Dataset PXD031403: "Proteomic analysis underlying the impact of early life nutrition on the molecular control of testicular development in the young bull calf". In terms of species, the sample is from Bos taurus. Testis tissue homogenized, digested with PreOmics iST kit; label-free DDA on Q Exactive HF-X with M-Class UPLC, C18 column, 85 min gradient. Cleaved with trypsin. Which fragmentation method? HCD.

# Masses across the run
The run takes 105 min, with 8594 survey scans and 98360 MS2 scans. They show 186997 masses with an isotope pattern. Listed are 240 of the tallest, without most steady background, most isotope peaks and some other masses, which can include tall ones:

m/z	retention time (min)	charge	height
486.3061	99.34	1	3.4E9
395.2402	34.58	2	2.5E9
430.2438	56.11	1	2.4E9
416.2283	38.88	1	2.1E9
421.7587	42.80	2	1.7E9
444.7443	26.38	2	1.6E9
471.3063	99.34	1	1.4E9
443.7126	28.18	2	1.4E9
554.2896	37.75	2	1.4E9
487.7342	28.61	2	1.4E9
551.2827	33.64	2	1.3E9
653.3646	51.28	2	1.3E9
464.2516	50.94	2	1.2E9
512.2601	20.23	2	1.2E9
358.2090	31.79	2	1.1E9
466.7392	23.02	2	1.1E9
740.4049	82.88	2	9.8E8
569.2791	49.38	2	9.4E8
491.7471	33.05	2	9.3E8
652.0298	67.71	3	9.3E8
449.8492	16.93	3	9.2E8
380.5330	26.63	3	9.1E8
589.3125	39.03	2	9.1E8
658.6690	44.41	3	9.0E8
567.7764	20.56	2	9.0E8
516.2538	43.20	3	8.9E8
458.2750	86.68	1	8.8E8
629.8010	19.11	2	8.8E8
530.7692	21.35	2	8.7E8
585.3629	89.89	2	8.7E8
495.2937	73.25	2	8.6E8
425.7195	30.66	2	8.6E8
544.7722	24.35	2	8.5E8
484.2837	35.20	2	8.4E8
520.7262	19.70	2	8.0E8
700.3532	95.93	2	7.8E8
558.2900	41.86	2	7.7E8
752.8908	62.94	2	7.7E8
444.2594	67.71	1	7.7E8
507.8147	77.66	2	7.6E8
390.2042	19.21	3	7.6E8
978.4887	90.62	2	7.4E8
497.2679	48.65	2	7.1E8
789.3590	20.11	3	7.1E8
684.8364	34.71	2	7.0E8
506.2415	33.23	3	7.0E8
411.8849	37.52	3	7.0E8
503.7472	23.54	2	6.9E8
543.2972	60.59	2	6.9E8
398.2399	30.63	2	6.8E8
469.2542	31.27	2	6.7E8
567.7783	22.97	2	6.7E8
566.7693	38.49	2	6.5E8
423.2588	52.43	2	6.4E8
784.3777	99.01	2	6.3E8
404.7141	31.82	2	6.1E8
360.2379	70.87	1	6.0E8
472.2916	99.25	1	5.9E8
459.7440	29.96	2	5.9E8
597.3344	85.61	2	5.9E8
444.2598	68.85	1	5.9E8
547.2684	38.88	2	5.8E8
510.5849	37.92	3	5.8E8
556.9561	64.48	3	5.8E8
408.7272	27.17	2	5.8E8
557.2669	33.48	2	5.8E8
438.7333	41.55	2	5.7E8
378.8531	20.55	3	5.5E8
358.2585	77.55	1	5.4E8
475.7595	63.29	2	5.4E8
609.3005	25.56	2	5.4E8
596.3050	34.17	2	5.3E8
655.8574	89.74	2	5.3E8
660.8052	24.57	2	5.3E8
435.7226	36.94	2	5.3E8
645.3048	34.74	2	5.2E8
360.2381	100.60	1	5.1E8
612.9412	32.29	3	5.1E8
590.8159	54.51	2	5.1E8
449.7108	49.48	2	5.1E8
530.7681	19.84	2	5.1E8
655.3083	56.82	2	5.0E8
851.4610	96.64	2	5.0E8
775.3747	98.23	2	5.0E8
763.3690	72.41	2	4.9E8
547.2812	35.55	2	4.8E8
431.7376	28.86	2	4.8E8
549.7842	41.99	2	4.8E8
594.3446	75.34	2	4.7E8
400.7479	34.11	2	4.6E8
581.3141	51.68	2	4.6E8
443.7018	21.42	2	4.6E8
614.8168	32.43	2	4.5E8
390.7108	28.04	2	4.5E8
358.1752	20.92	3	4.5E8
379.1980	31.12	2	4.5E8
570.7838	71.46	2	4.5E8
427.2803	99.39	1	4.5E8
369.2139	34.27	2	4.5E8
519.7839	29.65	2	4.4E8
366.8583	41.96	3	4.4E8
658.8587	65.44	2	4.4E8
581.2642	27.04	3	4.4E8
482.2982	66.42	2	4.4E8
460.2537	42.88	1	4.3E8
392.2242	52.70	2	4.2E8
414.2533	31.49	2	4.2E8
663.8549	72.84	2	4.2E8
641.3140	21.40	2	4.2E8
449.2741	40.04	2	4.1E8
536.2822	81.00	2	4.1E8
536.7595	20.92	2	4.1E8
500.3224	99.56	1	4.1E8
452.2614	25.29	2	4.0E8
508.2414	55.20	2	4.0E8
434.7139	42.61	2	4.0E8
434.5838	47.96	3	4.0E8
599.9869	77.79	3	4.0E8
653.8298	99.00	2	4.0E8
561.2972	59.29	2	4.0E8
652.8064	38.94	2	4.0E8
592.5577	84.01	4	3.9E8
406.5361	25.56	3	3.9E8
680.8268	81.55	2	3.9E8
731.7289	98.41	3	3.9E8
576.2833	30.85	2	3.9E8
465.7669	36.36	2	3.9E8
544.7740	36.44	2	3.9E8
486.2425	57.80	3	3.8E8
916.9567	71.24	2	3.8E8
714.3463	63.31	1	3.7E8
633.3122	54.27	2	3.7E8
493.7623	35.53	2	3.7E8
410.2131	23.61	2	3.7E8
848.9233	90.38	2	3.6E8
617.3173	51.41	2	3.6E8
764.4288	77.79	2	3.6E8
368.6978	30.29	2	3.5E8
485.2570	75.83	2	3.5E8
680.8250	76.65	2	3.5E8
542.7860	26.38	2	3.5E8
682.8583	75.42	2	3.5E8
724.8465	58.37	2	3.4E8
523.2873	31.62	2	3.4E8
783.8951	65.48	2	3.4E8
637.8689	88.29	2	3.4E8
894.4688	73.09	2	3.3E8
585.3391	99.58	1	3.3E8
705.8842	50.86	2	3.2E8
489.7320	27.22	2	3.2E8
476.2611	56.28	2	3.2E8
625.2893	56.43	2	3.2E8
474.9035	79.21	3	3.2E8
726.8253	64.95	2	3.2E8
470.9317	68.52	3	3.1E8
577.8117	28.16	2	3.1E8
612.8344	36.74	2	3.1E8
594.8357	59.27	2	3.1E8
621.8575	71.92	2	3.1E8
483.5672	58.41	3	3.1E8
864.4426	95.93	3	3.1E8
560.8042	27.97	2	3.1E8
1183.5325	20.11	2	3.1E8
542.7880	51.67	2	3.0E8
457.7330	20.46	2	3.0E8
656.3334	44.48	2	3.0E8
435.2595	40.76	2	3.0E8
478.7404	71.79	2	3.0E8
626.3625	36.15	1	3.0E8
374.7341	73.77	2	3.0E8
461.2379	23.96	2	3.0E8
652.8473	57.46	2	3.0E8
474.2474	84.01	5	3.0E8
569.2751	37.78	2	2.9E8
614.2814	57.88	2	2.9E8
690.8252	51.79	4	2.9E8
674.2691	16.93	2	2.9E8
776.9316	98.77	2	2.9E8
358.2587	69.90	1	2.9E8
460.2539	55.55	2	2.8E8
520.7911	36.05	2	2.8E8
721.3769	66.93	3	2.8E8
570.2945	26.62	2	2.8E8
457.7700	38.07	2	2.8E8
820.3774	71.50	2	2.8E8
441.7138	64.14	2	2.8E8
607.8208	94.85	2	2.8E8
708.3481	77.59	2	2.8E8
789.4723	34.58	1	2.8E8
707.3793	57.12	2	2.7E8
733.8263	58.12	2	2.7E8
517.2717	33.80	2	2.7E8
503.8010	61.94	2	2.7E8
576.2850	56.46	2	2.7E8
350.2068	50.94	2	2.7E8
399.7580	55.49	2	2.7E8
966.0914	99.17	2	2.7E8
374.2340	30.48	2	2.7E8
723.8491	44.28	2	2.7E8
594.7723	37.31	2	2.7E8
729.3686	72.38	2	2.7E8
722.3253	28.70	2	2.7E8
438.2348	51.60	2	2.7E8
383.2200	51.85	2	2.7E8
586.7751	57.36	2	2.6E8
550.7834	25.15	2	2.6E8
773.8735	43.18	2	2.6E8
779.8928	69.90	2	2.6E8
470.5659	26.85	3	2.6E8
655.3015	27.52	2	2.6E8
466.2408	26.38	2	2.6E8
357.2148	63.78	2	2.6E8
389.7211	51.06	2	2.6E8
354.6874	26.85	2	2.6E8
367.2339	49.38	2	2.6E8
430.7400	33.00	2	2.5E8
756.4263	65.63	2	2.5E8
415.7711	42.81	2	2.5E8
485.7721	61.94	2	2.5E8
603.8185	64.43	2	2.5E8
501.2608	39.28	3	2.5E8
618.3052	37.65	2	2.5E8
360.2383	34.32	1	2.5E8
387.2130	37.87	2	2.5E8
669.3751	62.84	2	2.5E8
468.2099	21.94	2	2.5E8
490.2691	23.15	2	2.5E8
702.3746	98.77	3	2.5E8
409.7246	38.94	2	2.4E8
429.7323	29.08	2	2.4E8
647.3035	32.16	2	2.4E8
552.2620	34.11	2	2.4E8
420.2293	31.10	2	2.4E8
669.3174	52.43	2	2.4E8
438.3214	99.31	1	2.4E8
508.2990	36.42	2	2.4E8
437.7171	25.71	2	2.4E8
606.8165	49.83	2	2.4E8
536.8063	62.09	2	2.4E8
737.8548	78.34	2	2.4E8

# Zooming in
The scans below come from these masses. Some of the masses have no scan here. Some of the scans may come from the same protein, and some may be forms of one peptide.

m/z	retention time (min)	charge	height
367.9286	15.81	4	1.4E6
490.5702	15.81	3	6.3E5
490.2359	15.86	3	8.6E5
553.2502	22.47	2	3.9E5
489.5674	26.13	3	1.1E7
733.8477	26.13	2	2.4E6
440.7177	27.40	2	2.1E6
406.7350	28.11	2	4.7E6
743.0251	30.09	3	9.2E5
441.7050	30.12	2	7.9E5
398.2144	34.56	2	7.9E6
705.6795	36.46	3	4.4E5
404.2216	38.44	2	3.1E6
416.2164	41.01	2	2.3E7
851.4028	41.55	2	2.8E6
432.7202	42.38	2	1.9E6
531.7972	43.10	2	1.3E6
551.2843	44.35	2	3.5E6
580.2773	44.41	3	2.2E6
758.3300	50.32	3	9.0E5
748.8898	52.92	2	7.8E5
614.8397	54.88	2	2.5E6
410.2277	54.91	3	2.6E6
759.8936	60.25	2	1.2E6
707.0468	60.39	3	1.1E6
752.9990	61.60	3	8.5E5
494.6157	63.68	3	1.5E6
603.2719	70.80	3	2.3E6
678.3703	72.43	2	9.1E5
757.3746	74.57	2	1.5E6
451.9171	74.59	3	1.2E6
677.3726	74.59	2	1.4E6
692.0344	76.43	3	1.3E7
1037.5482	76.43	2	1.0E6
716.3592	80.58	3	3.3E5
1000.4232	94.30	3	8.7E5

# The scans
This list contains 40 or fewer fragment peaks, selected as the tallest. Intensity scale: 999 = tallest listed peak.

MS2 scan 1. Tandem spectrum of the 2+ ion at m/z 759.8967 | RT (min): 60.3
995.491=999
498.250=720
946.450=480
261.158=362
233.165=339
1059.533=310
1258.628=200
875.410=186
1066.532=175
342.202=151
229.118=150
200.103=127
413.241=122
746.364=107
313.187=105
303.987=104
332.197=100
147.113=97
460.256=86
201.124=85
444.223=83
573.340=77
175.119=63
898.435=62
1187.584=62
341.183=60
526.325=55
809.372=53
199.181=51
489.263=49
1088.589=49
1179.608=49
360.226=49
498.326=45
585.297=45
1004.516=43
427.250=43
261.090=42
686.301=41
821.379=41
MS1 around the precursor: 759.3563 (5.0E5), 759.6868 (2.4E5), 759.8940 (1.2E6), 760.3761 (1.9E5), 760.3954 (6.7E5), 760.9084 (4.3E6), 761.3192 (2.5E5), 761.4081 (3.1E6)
Ions assigned: 147.113 y1 +K | 360.226 y3 +VN | 489.263 y4 +E | 746.364 y6 +EQ | 875.410 y7 +E | 946.450 y8 +A | 1059.533 y9 +L | 1187.584 y10 +Q | 261.158 b2 +FL | 332.197 b3 +A | 460.256 b4 +Q | 573.340 b5 +L | 1258.628 b11 | 585.297 y10-H2O++ | 233.165 a2 | 200.103 internal AQ | 201.124 internal EV-CO | 229.118 internal EV | 313.187 internal LAQ
Candidate sequences: {"FLAQLAEEQEVNK": 0.99}

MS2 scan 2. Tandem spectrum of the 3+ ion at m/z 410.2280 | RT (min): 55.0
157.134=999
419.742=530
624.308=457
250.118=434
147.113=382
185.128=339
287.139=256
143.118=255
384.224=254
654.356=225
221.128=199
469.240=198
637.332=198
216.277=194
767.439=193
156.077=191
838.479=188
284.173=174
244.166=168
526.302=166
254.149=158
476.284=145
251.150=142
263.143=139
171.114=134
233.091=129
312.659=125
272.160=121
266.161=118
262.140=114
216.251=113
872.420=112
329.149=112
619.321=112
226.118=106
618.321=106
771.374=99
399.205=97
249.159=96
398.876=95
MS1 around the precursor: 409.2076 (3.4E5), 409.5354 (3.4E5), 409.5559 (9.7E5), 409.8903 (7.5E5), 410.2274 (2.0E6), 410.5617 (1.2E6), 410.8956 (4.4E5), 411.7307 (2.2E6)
Ions assigned: 147.113 y1 +K | 284.173 y2 +H | 526.302 y4 +EL | 654.356 y5 +Q | 767.439 y6 +L | 384.224 y6++ | 838.479 y7 +A | 419.742 y7++ | 476.284 y8++ +L | 266.161 y2-H2O | 637.332 y5-NH3 | 250.118 a2
Candidate sequences: {"NYLALQELHK": 0.99}

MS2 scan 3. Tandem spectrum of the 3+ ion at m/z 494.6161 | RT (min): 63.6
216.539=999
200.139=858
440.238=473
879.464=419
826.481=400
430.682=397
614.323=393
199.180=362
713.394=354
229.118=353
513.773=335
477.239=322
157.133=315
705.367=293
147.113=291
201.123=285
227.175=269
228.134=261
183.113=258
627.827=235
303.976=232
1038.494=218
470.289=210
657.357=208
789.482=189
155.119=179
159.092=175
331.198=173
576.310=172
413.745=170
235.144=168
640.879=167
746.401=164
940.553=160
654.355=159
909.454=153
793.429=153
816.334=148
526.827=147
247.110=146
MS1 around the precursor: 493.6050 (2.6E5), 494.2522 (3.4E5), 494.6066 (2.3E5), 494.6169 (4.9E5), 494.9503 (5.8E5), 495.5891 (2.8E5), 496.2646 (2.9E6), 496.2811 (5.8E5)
Ions assigned: 147.113 y1 +K | 614.323 y5 | 713.394 y6 +V | 826.481 y7 +L | 413.745 y7++ | 470.289 y8++ +L | 526.827 y9++ +L | 640.879 y11++ +DL
Candidate sequences: {"NSDLLLLVDSHKK": 0.99}

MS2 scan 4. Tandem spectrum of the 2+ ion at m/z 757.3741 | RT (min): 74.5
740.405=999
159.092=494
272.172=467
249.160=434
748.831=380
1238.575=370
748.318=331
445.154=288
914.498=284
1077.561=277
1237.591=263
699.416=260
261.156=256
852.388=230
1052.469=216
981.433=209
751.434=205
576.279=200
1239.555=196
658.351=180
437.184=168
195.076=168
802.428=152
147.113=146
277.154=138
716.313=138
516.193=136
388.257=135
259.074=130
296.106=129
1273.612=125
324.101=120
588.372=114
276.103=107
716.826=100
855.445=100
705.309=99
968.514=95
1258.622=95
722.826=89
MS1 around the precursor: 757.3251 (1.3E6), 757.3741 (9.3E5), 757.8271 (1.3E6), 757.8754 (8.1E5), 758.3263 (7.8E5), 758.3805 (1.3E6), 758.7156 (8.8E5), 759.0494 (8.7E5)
Ions assigned: 147.113 y1 +K | 388.257 y3 +LQ | 588.372 y5 +TV | 751.434 y6 +Y | 914.498 y7 +Y | 1077.561 y8 +Y | 1237.591 y9 +C[Carbamidomethyl] | 277.154 b2 +LY | 437.184 b3 +C[Carbamidomethyl] | 249.160 a2
Candidate sequences: {"LYC[Carbamidomethyl]YYYTVLQK": 0.99}

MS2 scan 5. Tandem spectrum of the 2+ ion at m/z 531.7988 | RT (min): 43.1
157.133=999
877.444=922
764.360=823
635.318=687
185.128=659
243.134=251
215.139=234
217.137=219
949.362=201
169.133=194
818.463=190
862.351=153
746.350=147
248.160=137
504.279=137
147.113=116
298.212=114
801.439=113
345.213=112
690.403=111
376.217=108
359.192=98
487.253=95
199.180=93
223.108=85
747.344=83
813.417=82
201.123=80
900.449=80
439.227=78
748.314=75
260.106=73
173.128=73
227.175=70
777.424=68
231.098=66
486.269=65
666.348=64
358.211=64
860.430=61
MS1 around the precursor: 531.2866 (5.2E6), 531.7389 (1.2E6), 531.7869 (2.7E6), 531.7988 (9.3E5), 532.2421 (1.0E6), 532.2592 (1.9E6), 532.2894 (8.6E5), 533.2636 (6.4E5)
Ions assigned: 147.113 y1 +K | 248.160 y2 +T | 690.403 y6 | 818.463 y7 +Q | 801.439 y7-NH3 | 217.137 a2
Candidate sequences: {"IMQTVEITK": 0.90}
Looks chimeric with: ALLEMQQTK/2 at m/z 531.29, with 185.128 b2 | 298.212 b3 | 376.217 y3 | 504.279 y4 | 635.318 y5 | 764.360 y6 | 877.444 y7

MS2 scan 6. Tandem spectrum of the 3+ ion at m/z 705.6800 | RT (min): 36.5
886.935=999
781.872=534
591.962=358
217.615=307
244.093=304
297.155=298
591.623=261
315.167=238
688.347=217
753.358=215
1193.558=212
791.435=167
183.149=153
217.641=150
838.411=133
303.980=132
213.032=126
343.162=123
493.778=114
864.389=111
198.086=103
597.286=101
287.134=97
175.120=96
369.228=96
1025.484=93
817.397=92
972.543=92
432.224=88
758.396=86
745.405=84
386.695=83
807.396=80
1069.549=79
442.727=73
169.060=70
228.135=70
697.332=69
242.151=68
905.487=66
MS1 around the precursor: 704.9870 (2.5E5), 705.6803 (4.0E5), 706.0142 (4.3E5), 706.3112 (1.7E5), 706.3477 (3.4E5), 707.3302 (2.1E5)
Ions assigned: 175.120 y1 +R | 432.224 y3 +QE | 1025.484 y9 | 1193.558 y11 +PA | 597.286 y11++ | 753.358 y14++ +PSQ | 781.872 y15++ +G | 838.411 y16++ +L | 886.935 y17++ +P | 244.093 b3 +EGG | 343.162 b4 +V | 287.134 y2-NH3 | 169.060 b2-H2O | 315.167 a4 | 297.155 internal QPA
Candidate sequences: {"EGGVPLGPSQPAHAAQADQER": 0.90}

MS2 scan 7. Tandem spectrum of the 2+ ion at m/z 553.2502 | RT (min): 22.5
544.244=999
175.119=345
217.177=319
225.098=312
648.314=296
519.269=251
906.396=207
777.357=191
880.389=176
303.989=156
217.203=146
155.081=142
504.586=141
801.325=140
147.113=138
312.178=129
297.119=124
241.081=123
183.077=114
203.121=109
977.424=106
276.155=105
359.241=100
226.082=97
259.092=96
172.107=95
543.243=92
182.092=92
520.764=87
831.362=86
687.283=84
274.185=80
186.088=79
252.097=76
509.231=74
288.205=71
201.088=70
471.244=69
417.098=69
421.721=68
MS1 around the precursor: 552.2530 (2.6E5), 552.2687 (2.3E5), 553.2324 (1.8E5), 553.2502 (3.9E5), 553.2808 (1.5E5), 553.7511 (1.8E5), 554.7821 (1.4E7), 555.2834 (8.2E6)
Ions assigned: 175.119 y1 +R | 288.205 y2 +L | 359.241 y3 +A | 519.269 y4 +C[Carbamidomethyl] | 648.314 y5 +E | 777.357 y6 +E | 906.396 y7 +E | 977.424 y8 +A | 182.092 b2-H2O | 183.077 b2-NH3 | 172.107 a2 | 544.244 precursor-H2O++ | 201.088 internal AE | 241.081 internal EE-H2O | 259.092 internal EE
Candidate sequences: {"QAEEEC[Carbamidomethyl]ALR": 0.99}

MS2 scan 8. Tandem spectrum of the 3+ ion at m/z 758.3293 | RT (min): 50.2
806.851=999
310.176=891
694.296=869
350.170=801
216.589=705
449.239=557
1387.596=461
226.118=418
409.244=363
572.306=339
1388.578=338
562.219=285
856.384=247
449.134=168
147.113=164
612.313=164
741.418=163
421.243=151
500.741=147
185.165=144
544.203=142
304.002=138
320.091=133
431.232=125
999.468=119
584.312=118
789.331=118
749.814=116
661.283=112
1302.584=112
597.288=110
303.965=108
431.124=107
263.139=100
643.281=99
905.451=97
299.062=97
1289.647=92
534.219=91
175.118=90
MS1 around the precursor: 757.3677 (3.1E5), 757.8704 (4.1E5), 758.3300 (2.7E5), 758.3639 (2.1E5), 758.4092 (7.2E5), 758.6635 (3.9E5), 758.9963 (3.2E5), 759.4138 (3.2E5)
Ions assigned: 175.118 y1 +R | 1387.596 y12 | 694.296 y12++ | 806.851 y14++ +PQ | 856.384 y15++ +V | 320.091 b3 +DGM[Oxidation] | 449.134 b4 +E | 562.219 b5 +L | 661.283 b6 +V | 749.814 y13-NH3++ | 431.124 b4-H2O | 544.203 b5-H2O | 597.288 b6-CH4SO | 643.281 b6-H2O | 534.219 a5
Candidate sequences: {"DGM[Oxidation]ELVPQPGDSASLC[Carbamidomethyl]QC[Carbamidomethyl]HR": 0.90}

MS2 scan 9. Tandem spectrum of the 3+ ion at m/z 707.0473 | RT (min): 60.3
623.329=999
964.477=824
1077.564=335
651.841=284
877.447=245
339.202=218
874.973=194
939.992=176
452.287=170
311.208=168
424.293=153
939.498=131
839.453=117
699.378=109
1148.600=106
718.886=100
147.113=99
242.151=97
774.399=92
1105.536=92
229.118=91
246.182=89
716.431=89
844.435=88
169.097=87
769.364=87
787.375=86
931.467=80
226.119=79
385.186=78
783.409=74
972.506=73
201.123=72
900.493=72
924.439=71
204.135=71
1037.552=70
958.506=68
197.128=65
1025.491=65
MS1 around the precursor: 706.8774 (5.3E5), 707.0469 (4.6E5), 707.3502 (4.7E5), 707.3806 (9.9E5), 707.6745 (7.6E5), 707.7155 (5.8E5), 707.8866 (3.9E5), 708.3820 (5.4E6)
Ions assigned: 900.493 y8 | 1037.552 y9 +H | 718.886 y13++ | 839.453 y15++ +LQ | 874.973 y16++ +A | 939.498 y17++ +E | 242.151 b3 +AAV | 774.399 y14-NH3++ | 939.992 y17++ isotope
Candidate sequences: {"AAVEALQSQALHATSQQPLR": 0.90}
Looks chimeric with: HTFSGVASVESSSGEAFHVGK/3 at m/z 707.34, with 147.113 y1 | 204.135 y2 | 787.375 b8 | 844.435 y8 | 931.467 y9 | 1105.536 y11

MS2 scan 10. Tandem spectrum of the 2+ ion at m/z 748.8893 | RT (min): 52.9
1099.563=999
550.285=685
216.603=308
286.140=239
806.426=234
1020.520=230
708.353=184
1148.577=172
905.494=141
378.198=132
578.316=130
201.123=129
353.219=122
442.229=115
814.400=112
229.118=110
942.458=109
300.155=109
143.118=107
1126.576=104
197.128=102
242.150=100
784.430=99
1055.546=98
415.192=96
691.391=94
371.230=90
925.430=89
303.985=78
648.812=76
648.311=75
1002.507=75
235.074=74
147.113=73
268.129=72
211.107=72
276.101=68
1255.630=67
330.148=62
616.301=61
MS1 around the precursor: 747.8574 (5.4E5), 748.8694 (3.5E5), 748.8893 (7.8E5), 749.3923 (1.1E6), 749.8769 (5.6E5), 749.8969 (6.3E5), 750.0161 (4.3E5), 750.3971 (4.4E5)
Ions assigned: 415.192 y4 | 814.400 y8 | 942.458 y9 +Q | 1055.546 y10 +L | 1126.576 y11 +A | 1255.630 y12 +E | 242.150 b3 +AAV | 442.229 b5 +EA | 925.430 y9-NH3
Candidate sequences: {"AAVEALQSQALHATS": 0.90}

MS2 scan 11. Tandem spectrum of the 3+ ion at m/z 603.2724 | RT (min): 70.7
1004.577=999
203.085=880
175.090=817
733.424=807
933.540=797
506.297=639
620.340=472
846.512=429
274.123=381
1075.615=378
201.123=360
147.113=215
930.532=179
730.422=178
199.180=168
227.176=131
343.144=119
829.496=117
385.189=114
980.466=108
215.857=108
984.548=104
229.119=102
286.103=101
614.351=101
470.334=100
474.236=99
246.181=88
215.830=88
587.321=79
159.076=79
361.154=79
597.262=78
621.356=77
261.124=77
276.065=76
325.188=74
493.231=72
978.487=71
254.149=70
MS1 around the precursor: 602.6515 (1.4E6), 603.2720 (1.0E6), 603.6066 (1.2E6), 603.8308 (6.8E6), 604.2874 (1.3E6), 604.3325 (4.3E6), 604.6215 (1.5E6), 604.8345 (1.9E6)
Ions assigned: none
Candidate sequences: not identified

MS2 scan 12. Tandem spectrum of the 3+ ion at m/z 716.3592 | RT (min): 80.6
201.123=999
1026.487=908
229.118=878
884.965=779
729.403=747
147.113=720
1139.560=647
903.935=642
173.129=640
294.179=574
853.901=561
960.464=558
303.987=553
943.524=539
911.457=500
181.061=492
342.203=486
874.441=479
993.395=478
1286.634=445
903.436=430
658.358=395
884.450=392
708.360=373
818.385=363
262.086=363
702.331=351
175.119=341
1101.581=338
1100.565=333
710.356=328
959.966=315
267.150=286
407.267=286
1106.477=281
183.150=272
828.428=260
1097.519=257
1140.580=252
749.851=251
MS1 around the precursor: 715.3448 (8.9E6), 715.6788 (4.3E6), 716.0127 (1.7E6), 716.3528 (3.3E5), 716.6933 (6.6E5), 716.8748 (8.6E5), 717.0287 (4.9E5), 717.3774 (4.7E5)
Ions assigned: 175.119 y1 +R | 710.356 y5 | 960.464 y7 +SY | 1097.519 y8 +H | 749.851 y11++ +NTW | 818.385 y12++ +H | 853.901 y13++ +A | 903.436 y14++ +V | 959.966 y15++ +L | 229.118 b2 +DL | 342.203 b3 +L | 201.123 a2 | 903.935 y14++ isotope
Candidate sequences: {"DLLVAHNTWHSYQYMLR": 0.90}
Looks chimeric with: RSPNELVDDLFK/2 at m/z 716.88, with 147.113 y1 | 294.179 y2 | 407.267 y3 | 911.457 b8 | 1026.487 b9 | 1286.634 b11

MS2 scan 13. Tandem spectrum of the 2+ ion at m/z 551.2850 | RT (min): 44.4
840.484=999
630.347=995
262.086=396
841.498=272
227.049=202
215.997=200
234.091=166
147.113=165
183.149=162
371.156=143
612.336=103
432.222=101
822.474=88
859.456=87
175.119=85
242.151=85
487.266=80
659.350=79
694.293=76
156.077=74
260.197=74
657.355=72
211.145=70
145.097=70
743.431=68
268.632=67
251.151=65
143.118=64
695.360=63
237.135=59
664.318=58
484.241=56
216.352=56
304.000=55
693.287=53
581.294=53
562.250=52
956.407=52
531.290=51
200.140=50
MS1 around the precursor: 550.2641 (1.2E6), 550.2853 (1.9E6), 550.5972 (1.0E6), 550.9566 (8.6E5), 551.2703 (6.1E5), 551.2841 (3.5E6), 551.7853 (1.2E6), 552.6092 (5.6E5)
Ions assigned: 147.113 y1 +K | 260.197 y2 +L | 630.347 y6 | 743.431 y7 +L | 840.484 y8 +P | 262.086 b2 +TC[Carbamidomethyl] | 612.336 y6-H2O | 822.474 y8-H2O | 234.091 a2 | 183.149 internal PL-CO | 211.145 internal PL | 371.156 internal PGTD | 484.241 internal PGTDL | 581.294 internal PLPGTD
Candidate sequences: {"TC[Carbamidomethyl]PLPGTDLK": 0.99}

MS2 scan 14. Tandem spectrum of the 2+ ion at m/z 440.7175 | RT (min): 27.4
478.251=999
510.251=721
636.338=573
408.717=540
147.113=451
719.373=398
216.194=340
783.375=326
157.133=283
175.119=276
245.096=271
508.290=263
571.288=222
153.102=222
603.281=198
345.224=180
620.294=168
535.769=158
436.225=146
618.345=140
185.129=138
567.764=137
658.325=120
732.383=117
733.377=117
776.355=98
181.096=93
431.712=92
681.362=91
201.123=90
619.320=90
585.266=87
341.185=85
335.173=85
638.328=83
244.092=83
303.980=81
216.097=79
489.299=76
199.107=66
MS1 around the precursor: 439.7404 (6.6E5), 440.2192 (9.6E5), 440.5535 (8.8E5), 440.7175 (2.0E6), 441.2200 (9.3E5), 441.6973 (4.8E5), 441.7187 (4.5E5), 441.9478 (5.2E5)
Ions assigned: 147.113 y1 +K | 335.173 y3 +GM | 436.225 y4 +T | 636.338 y6 +SL | 783.375 y7 +M[Oxidation] | 245.096 b2 +PM[Oxidation] | 603.281 b6 | 719.373 y7-CH4SO | 181.096 b2-CH4SO | 585.266 b6-H2O | 408.717 precursor-CH4SO++ | 431.712 precursor-H2O++
Candidate sequences: {"PM[Oxidation]SLTGMK": 0.99}

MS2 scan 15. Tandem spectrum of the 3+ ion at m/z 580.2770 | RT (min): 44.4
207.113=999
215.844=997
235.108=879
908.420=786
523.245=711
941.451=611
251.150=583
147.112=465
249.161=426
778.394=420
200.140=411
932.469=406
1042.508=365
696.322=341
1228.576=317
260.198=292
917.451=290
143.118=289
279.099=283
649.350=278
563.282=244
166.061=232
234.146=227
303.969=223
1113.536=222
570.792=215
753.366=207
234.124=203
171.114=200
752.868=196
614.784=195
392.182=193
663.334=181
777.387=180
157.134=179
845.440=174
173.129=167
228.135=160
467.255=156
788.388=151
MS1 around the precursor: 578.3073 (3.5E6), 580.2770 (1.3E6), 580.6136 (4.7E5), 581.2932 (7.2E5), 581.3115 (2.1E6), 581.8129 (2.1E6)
Ions assigned: 147.112 y1 +K | 234.146 y2 +S | 649.350 y5 +TK[Carbamidomethyl]E | 778.394 y6 +E | 941.451 y7 +Y | 1042.508 y8 +T | 1113.536 y9 +A | 1228.576 y10 +D | 614.784 y10++ | 696.322 y11++ +Y | 752.868 y12++ +L | 788.388 y13++ +A | 235.108 b2 +YA | 207.113 a2 | 279.099 internal YD | 392.182 internal LYD | 753.366 y12++ isotope
Candidate sequences: {"YALYDATYETK[Carbamidomethyl]ESK": 0.70}

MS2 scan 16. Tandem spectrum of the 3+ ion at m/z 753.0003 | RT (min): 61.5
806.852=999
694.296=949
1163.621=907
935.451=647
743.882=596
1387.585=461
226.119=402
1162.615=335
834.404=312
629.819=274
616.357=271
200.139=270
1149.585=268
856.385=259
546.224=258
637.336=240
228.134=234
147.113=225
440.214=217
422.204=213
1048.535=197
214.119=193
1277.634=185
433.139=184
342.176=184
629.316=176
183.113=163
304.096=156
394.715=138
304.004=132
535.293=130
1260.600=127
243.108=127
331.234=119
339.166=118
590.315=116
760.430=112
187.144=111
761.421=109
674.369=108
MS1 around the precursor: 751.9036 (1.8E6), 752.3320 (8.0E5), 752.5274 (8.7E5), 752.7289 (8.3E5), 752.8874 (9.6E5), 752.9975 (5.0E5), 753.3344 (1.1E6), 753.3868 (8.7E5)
Against scan 8, the neutral mass is about 15.99 Da lighter. The peaks in common include scan 8's y12, y12++, y14++ and y15++. Moved by the same mass: scan 8's b3 to 304.096, b4 to 433.139, b5 to 546.224.
Ions assigned: 1387.585 y12 | 694.296 y12++ | 806.852 y14++ +PQ | 856.385 y15++ +V | 304.096 b3 +DGM | 433.139 b4 +E | 546.224 b5 +L
Candidate sequences: {"DGMELVPQPGDSASLC[Carbamidomethyl]QC[Carbamidomethyl]HR": 0.90}

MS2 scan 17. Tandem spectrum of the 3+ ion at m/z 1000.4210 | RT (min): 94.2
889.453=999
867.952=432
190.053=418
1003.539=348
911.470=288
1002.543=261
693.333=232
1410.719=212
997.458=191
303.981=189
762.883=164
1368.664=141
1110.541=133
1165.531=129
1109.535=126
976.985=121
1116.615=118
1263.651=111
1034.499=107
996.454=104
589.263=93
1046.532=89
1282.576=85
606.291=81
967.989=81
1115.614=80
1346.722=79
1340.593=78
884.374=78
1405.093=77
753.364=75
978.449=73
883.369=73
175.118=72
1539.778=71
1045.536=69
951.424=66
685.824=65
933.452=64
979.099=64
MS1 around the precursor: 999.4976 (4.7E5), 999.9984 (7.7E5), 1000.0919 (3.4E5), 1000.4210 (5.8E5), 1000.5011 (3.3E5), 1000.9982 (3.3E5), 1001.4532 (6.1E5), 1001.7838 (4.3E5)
Ions assigned: none
Candidate sequences: unassigned
Some peaks fit a peptide that may have been co-isolated: LAM[Oxidation]QEFM[Oxidation]ILPVGAENFR/2 at m/z 999.50, with 175.118 y1 | 589.263 b5 | 693.333 y6 | 883.369 b7 | 889.453 y8 | 996.454 b8 | 1002.543 y9 | 1109.535 b9 | 1115.614 y10

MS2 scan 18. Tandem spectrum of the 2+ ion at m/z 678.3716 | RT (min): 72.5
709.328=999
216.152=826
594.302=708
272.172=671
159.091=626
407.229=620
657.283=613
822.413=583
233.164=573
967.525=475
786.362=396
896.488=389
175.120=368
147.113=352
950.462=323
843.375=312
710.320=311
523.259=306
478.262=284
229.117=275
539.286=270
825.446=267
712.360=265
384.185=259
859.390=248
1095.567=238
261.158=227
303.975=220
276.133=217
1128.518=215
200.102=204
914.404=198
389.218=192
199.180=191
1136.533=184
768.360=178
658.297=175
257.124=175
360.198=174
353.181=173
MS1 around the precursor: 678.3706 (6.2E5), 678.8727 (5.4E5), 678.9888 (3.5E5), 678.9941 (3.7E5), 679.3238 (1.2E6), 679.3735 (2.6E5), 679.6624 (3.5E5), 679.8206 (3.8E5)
Ions assigned: 147.113 y1 +K | 407.229 y3 +PY | 478.262 y4 +A | 712.360 y6 +YA | 825.446 y7 +L | 896.488 y8 +A | 967.525 y9 +A | 1095.567 y10 +Q | 261.158 b2 +IF | 389.218 b3 +Q | 233.164 a2
Candidate sequences: {"IFQAALYAAPYK": 0.99}

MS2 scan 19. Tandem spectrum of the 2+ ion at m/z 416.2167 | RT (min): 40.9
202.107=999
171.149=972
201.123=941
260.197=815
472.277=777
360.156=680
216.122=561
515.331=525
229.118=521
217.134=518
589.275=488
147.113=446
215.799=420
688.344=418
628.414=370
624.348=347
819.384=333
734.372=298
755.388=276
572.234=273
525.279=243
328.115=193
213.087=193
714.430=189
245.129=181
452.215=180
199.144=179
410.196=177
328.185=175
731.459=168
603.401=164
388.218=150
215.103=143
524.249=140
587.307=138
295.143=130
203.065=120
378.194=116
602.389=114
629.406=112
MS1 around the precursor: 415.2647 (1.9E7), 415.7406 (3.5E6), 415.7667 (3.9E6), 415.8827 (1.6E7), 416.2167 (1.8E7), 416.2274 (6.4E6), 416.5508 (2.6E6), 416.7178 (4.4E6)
Ions assigned: 147.113 y1 +K | 260.197 y2 +L | 472.277 y4 +PD | 587.307 y5 +D | 734.372 y6 +F | 245.129 b2 +PF | 360.156 b3 +D | 572.234 b5 +PD | 217.134 a2 | 328.115 internal DPD
Candidate sequences: {"PFDPDLK": 0.98}

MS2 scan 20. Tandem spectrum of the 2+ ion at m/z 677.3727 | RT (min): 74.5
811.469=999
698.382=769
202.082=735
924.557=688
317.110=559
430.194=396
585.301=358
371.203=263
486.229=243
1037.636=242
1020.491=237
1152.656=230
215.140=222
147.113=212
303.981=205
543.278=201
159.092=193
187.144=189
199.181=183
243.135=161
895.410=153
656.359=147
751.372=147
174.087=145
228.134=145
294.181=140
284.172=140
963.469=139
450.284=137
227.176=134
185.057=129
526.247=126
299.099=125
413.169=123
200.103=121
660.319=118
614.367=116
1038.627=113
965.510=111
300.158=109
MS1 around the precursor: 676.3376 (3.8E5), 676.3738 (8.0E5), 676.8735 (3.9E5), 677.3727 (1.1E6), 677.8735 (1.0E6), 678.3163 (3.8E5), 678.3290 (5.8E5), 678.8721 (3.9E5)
Compared with scan 3, this peptide measures about 128.10 Da lighter. Shared peaks include scan 3's y1. Moved by the same mass: scan 3's y5 to 486.229 (y4 here), y6 to 585.301 (y5 here), y7 to 698.382 (y6 here).
Ions assigned: 147.113 y1 +K | 284.172 y2 +H | 371.203 y3 +S | 486.229 y4 +D | 585.301 y5 +V | 698.382 y6 +L | 811.469 y7 +L | 924.557 y8 +L | 1037.636 y9 +L | 1152.656 y10 +D | 202.082 b2 +NS | 317.110 b3 +D | 430.194 b4 +L | 543.278 b5 +L | 656.359 b6 +L | 185.057 b2-NH3 | 299.099 b3-H2O | 413.169 b4-NH3 | 526.247 b5-NH3 | 174.087 a2 | 199.181 internal LL-CO | 227.176 internal LL
Candidate sequences: {"NSDLLLLVDSHK": 0.99}
Looks chimeric with: KPALGFYDTSEENYQTLDADFRK/4 at m/z 677.83, with 450.284 y3 | 614.367 b6 | 751.372 y6 | 965.510 y8

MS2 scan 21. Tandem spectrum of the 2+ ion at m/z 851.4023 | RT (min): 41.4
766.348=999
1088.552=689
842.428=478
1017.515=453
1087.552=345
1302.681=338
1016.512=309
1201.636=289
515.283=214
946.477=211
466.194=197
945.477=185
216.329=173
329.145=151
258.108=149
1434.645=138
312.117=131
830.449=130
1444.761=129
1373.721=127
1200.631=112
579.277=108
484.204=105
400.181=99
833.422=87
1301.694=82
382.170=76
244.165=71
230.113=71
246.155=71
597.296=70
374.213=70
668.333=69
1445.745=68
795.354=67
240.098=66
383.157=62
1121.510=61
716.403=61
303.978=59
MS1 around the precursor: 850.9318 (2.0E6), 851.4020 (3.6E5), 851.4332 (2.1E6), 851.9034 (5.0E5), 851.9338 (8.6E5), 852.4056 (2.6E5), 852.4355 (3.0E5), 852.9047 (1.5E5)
Ions assigned: 244.165 y2 +PK | 515.283 y5 +PSS | 1121.510 y10 | 1434.645 y13 +PSE | 766.348 y14++ +P | 400.181 internal QPSS
Candidate sequences: {"LGPPSEEDYAQPSSPK": 0.90}

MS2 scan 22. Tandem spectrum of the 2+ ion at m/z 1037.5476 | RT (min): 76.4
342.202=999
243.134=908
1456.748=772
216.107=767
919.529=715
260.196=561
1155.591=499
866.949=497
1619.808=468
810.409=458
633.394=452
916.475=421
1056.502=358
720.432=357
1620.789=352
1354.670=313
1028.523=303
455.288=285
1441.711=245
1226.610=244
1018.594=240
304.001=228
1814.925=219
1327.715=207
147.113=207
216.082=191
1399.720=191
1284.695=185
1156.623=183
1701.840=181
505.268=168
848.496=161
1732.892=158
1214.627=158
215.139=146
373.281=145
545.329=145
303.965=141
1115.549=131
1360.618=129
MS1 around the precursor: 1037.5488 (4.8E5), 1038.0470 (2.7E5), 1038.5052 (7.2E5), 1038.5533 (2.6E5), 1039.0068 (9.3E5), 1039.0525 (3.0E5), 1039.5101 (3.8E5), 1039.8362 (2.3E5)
Ions assigned: 147.113 y1 +K | 260.196 y2 +L | 373.281 y3 +I | 633.394 y5 +PY | 720.432 y6 +S | 848.496 y7 +Q | 919.529 y8 +A | 1018.594 y9 +V | 1284.695 y11 +EH | 1399.720 y12 +D | 1456.748 y13 +G | 1619.808 y14 +Y | 810.409 y14++ | 1732.892 y15 +L | 866.949 y15++ | 916.475 y16++ +V | 243.134 b2 +IE | 342.202 b3 +V | 455.288 b4 +L | 1056.502 b9 | 1226.610 b11 +VA | 1354.670 b12 +Q | 1441.711 b13 +S | 1701.840 b15 +PY | 1814.925 b16 +I | 215.139 a2 | 505.268 internal EVLY
Candidate sequences: {"IEVLYGDEHVAQSPYILK": 0.99}

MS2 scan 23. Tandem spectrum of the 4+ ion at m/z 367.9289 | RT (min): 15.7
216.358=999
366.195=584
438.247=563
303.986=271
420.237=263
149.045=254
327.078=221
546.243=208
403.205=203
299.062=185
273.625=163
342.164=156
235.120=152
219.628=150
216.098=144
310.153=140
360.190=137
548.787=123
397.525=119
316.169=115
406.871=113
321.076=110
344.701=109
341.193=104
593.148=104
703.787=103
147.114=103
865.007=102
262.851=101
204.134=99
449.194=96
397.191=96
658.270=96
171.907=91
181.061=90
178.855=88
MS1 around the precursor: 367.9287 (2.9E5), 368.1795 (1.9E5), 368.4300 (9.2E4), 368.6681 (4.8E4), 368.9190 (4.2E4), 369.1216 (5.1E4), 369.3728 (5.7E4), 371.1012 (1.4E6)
Ions assigned: 147.114 y1 +K | 204.134 y2 +G | 341.193 y3 +H | 438.247 y4 +P | 219.628 y4++ | 344.701 y6++ +HI | 548.787 y10++ | 366.195 y10+++ | 420.237 y4-H2O | 216.098 a2 | 449.194 internal SSHH | 546.243 internal PSSHH
Candidate sequences: {"NEEPSSHHIPHGK": 0.99}

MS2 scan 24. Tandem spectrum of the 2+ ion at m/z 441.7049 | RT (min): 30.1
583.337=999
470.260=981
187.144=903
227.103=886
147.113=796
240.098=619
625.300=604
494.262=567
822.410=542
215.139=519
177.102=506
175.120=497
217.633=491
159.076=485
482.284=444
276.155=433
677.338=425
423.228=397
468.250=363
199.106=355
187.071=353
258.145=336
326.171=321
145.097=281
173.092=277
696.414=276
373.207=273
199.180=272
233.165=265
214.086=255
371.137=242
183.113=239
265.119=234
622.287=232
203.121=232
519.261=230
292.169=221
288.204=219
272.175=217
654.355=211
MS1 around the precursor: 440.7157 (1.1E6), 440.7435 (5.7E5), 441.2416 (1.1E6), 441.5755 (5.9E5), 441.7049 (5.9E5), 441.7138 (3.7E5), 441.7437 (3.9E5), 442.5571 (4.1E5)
Ions assigned: 147.113 y1 +K | 276.155 y2 +E | 423.228 y3 +F | 494.262 y4 +A | 625.300 y5 +M | 258.145 y2-H2O | 240.098 b2-H2O | 371.137 b3-H2O
Candidate sequences: {"EQMAFEK": 0.99}

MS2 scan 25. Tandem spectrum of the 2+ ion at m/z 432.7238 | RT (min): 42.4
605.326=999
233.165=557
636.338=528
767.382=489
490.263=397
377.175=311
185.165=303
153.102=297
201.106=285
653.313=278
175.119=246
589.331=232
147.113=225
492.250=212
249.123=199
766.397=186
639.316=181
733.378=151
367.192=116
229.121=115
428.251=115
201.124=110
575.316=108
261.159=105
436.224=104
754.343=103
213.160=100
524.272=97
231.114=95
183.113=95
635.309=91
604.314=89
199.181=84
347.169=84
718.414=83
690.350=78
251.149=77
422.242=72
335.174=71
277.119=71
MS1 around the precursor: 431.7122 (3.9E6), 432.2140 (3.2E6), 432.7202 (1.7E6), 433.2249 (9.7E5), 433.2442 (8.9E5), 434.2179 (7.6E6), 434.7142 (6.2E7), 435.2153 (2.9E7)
Compared with scan 14, the neutral mass is about 15.99 Da lighter. Shared peaks include that scan's y1, y3, y4 and y6. Moved by the same mass: that scan's y7 to 767.382.
Ions assigned: 147.113 y1 +K | 335.174 y3 +GM | 436.224 y4 +T | 636.338 y6 +SL | 767.382 y7 +M | 201.106 a2
Candidate sequences: {"PMSLTGMK": 0.90}

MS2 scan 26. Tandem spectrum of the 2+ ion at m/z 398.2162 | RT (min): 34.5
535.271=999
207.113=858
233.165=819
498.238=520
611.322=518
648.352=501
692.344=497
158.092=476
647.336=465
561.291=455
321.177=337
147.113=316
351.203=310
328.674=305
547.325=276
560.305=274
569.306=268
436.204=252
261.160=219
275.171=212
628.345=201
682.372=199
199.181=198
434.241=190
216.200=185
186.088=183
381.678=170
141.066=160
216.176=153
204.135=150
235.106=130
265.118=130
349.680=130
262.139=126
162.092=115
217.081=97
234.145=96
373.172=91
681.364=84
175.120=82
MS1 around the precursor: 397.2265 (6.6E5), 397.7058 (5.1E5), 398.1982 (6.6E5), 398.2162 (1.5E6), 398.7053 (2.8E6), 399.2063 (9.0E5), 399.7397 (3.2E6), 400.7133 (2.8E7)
Ions assigned: 147.113 y1 +K | 234.145 y2 +S | 321.177 y3 +S | 436.204 y4 +D | 535.271 y5 +V | 648.352 y6 +L | 261.160 b2 +FL | 233.165 a2
Candidate sequences: {"FLVDSSK": 0.99}

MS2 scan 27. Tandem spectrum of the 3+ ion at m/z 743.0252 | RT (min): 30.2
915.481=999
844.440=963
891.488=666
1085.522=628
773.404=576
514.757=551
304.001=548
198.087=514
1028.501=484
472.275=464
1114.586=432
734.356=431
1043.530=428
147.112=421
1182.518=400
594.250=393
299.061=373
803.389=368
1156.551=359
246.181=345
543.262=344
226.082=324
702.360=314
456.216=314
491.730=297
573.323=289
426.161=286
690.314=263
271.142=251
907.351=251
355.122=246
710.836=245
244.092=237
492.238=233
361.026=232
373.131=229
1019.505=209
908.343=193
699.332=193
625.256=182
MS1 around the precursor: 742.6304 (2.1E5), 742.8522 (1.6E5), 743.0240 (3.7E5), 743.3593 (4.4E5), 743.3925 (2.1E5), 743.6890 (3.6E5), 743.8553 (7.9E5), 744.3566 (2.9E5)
Ions assigned: 147.112 y1 +K | 246.181 y2 +V | 803.389 y7 | 1028.501 y9 +PQ | 514.757 y9++ | 1085.522 y10 +G | 543.262 y10++ | 1156.551 y11 +A | 271.142 b3 +AAQ
Candidate sequences: {"AAQAETAAQSAAAGPQGQEQDVK": 0.90}
Looks chimeric with: ENEAQAAAETPEVK/2 at m/z 743.85, with 244.092 b2 | 472.275 y4 | 573.323 y5 | 773.404 y7 | 844.440 y8 | 915.481 y9 | 1043.530 y10

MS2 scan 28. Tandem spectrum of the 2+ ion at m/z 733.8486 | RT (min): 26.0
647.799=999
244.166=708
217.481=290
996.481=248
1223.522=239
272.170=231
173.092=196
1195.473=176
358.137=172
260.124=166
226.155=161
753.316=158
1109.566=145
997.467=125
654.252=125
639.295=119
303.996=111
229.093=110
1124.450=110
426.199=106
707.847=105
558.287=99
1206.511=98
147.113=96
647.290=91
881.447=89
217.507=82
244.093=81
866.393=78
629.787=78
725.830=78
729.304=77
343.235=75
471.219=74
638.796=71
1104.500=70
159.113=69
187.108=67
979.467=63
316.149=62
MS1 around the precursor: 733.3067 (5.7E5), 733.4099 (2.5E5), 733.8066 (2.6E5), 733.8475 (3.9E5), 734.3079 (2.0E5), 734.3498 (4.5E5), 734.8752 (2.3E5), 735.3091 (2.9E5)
Ions assigned: 147.113 y1 +K | 244.166 y2 +P | 343.235 y3 +V | 881.447 y8 | 996.481 y9 +D | 1109.566 y10 +L | 229.093 b3 +GGN | 358.137 b4 +E | 471.219 b5 +L | 1124.450 b11 | 1223.522 b12 +V | 226.155 y2-H2O | 1206.511 b12-NH3
Candidate sequences: {"GGNELDTDNHAVPK": 0.99}

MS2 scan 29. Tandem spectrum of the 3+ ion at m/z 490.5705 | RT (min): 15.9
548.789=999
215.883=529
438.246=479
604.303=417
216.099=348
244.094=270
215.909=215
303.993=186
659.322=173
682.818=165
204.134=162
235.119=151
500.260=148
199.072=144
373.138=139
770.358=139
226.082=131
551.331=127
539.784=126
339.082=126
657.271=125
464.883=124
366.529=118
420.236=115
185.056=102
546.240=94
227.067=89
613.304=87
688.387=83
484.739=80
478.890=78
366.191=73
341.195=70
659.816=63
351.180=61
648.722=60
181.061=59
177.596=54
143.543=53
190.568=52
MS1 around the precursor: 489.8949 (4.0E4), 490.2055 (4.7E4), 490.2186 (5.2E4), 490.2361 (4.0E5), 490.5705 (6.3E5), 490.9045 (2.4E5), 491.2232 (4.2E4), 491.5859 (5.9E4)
Ions assigned: 204.134 y2 +GK | 341.195 y3 +H | 438.246 y4 +P | 551.331 y5 +I | 688.387 y6 +H | 500.260 y9++ +SSH | 548.789 y10++ +P | 366.191 y10+++ | 613.304 y11++ +E | 244.094 b2 +NE | 373.138 b3 +E | 420.236 y4-H2O | 539.784 y10-H2O++ | 604.303 y11-H2O++ | 226.082 b2-H2O | 227.067 b2-NH3 | 216.099 a2 | 235.119 internal PH | 546.240 internal PSSHH | 659.322 internal PSSHHI | 366.529 y10+++ isotope
Candidate sequences: {"NEEPSSHHIPHGK via the M+1 peak": 0.99}

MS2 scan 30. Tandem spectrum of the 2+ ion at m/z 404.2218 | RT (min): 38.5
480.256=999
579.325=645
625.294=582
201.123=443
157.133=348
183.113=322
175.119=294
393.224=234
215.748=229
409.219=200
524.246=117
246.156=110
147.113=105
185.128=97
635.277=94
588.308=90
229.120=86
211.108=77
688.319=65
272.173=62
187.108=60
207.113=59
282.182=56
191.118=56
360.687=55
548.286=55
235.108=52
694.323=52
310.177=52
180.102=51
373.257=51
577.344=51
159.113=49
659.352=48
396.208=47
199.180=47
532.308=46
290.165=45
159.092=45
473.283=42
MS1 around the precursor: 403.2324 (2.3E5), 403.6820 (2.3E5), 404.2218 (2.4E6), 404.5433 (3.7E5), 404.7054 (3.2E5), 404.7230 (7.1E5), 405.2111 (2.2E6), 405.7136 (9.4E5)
Ions assigned: 175.119 y1 +R | 246.156 y2 +A | 393.224 y3 +F | 480.256 y4 +S | 579.325 y5 +V | 290.165 y5++ | 229.120 b2 +EV | 211.108 b2-H2O | 310.177 b3-H2O | 201.123 a2 | 159.113 internal VS-CO | 187.108 internal VS | 207.113 internal SF-CO | 235.108 internal SF
Candidate sequences: {"EVVSFAR": 0.99}

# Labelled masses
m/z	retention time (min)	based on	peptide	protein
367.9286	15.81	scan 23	NEEPSSHHIPHGK	GOLM2
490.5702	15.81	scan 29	NEEPSSHHIPHGK via the M+1 peak	GOLM2
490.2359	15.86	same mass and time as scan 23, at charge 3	NEEPSSHHIPHGK	GOLM2
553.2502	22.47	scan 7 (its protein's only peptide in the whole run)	QAEEEC[Carbamidomethyl]ALR	DNTTIP1 (rests on one peptide)
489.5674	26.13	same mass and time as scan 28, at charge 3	GGNELDTDNHAVPK	GOLM2
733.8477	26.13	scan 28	GGNELDTDNHAVPK	GOLM2
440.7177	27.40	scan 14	PM[Oxidation]SLTGMK	SERPINF2
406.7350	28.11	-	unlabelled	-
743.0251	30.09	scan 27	AAQAETAAQSAAAGPQGQEQDVK	CARKL
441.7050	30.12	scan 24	EQMAFEK	COPZ2
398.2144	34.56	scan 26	FLVDSSK	GPX8
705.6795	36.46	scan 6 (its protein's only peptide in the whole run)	EGGVPLGPSQPAHAAQADQER	ATG13 (rests on one peptide)
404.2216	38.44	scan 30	EVVSFAR	GPX8
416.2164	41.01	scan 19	PFDPDLK	SERPINF2
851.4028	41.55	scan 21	LGPPSEEDYAQPSSPK	SERPINF2
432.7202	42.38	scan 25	PMSLTGMK	SERPINF2
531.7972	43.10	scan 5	IMQTVEITK	SEPT4
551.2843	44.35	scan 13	TC[Carbamidomethyl]PLPGTDLK	ITGAV
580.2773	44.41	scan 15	YALYDATYETK[Carbamidomethyl]ESK (uncertain)	CFL1 (or a close relative), if the peptide is right
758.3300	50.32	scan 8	DGM[Oxidation]ELVPQPGDSASLC[Carbamidomethyl]QC[Carbamidomethyl]HR	POGLUT3
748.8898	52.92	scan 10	AAVEALQSQALHATS	SEPTIN8
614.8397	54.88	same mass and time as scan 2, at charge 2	NYLALQELHK	GPX8
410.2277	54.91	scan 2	NYLALQELHK	GPX8
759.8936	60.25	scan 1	FLAQLAEEQEVNK	SH3BP1
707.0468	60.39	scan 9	AAVEALQSQALHATSQQPLR	SEPTIN8
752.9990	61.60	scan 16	DGMELVPQPGDSASLC[Carbamidomethyl]QC[Carbamidomethyl]HR	POGLUT3
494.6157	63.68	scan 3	NSDLLLLVDSHKK	GOLM2
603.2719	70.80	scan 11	unlabelled	-
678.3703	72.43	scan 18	IFQAALYAAPYK	GLTP
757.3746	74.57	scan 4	LYC[Carbamidomethyl]YYYTVLQK	POGLUT3
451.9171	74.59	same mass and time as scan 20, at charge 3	NSDLLLLVDSHK	GOLM2
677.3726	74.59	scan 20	NSDLLLLVDSHK	GOLM2
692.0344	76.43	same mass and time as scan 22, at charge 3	IEVLYGDEHVAQSPYILK	POGLUT3
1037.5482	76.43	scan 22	IEVLYGDEHVAQSPYILK	POGLUT3
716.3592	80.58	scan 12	DLLVAHNTWHSYQYMLR	PLBD2
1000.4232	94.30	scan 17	unlabelled	-

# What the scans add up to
- Scans 2, 26 and 30: 3 peptides of Probable glutathione peroxidase 8 (GPX8, Q2NL01). These scans cover residues 85-94, 121-127 and 153-159 of its 209 residues.
- Scans 3, 20, 23, 28 and 29: 4 peptides of Protein GOLM2 (GOLM2, A2VE10). These scans cover residues 67-79, 202-215 and 228-240 of its 380 residues.
- Scans 4, 8, 16 and 22: 3 peptides of Protein O-glucosyltransferase 3 (POGLUT3, A0ABI0NR43). These scans cover residues 176-193, 518-528 and 541-560 of its 568 residues.
- Scans 9 and 10: 2 peptides of Septin-8 (SEPTIN8, Q0VCP4). These scans cover residues 403-422 of its 442 residues.
- Scans 14, 19, 21 and 25: 3 peptides of Alpha-2-antiplasmin (SERPINF2, P28800). These scans cover residues 191-198 and 470-492 of its 492 residues.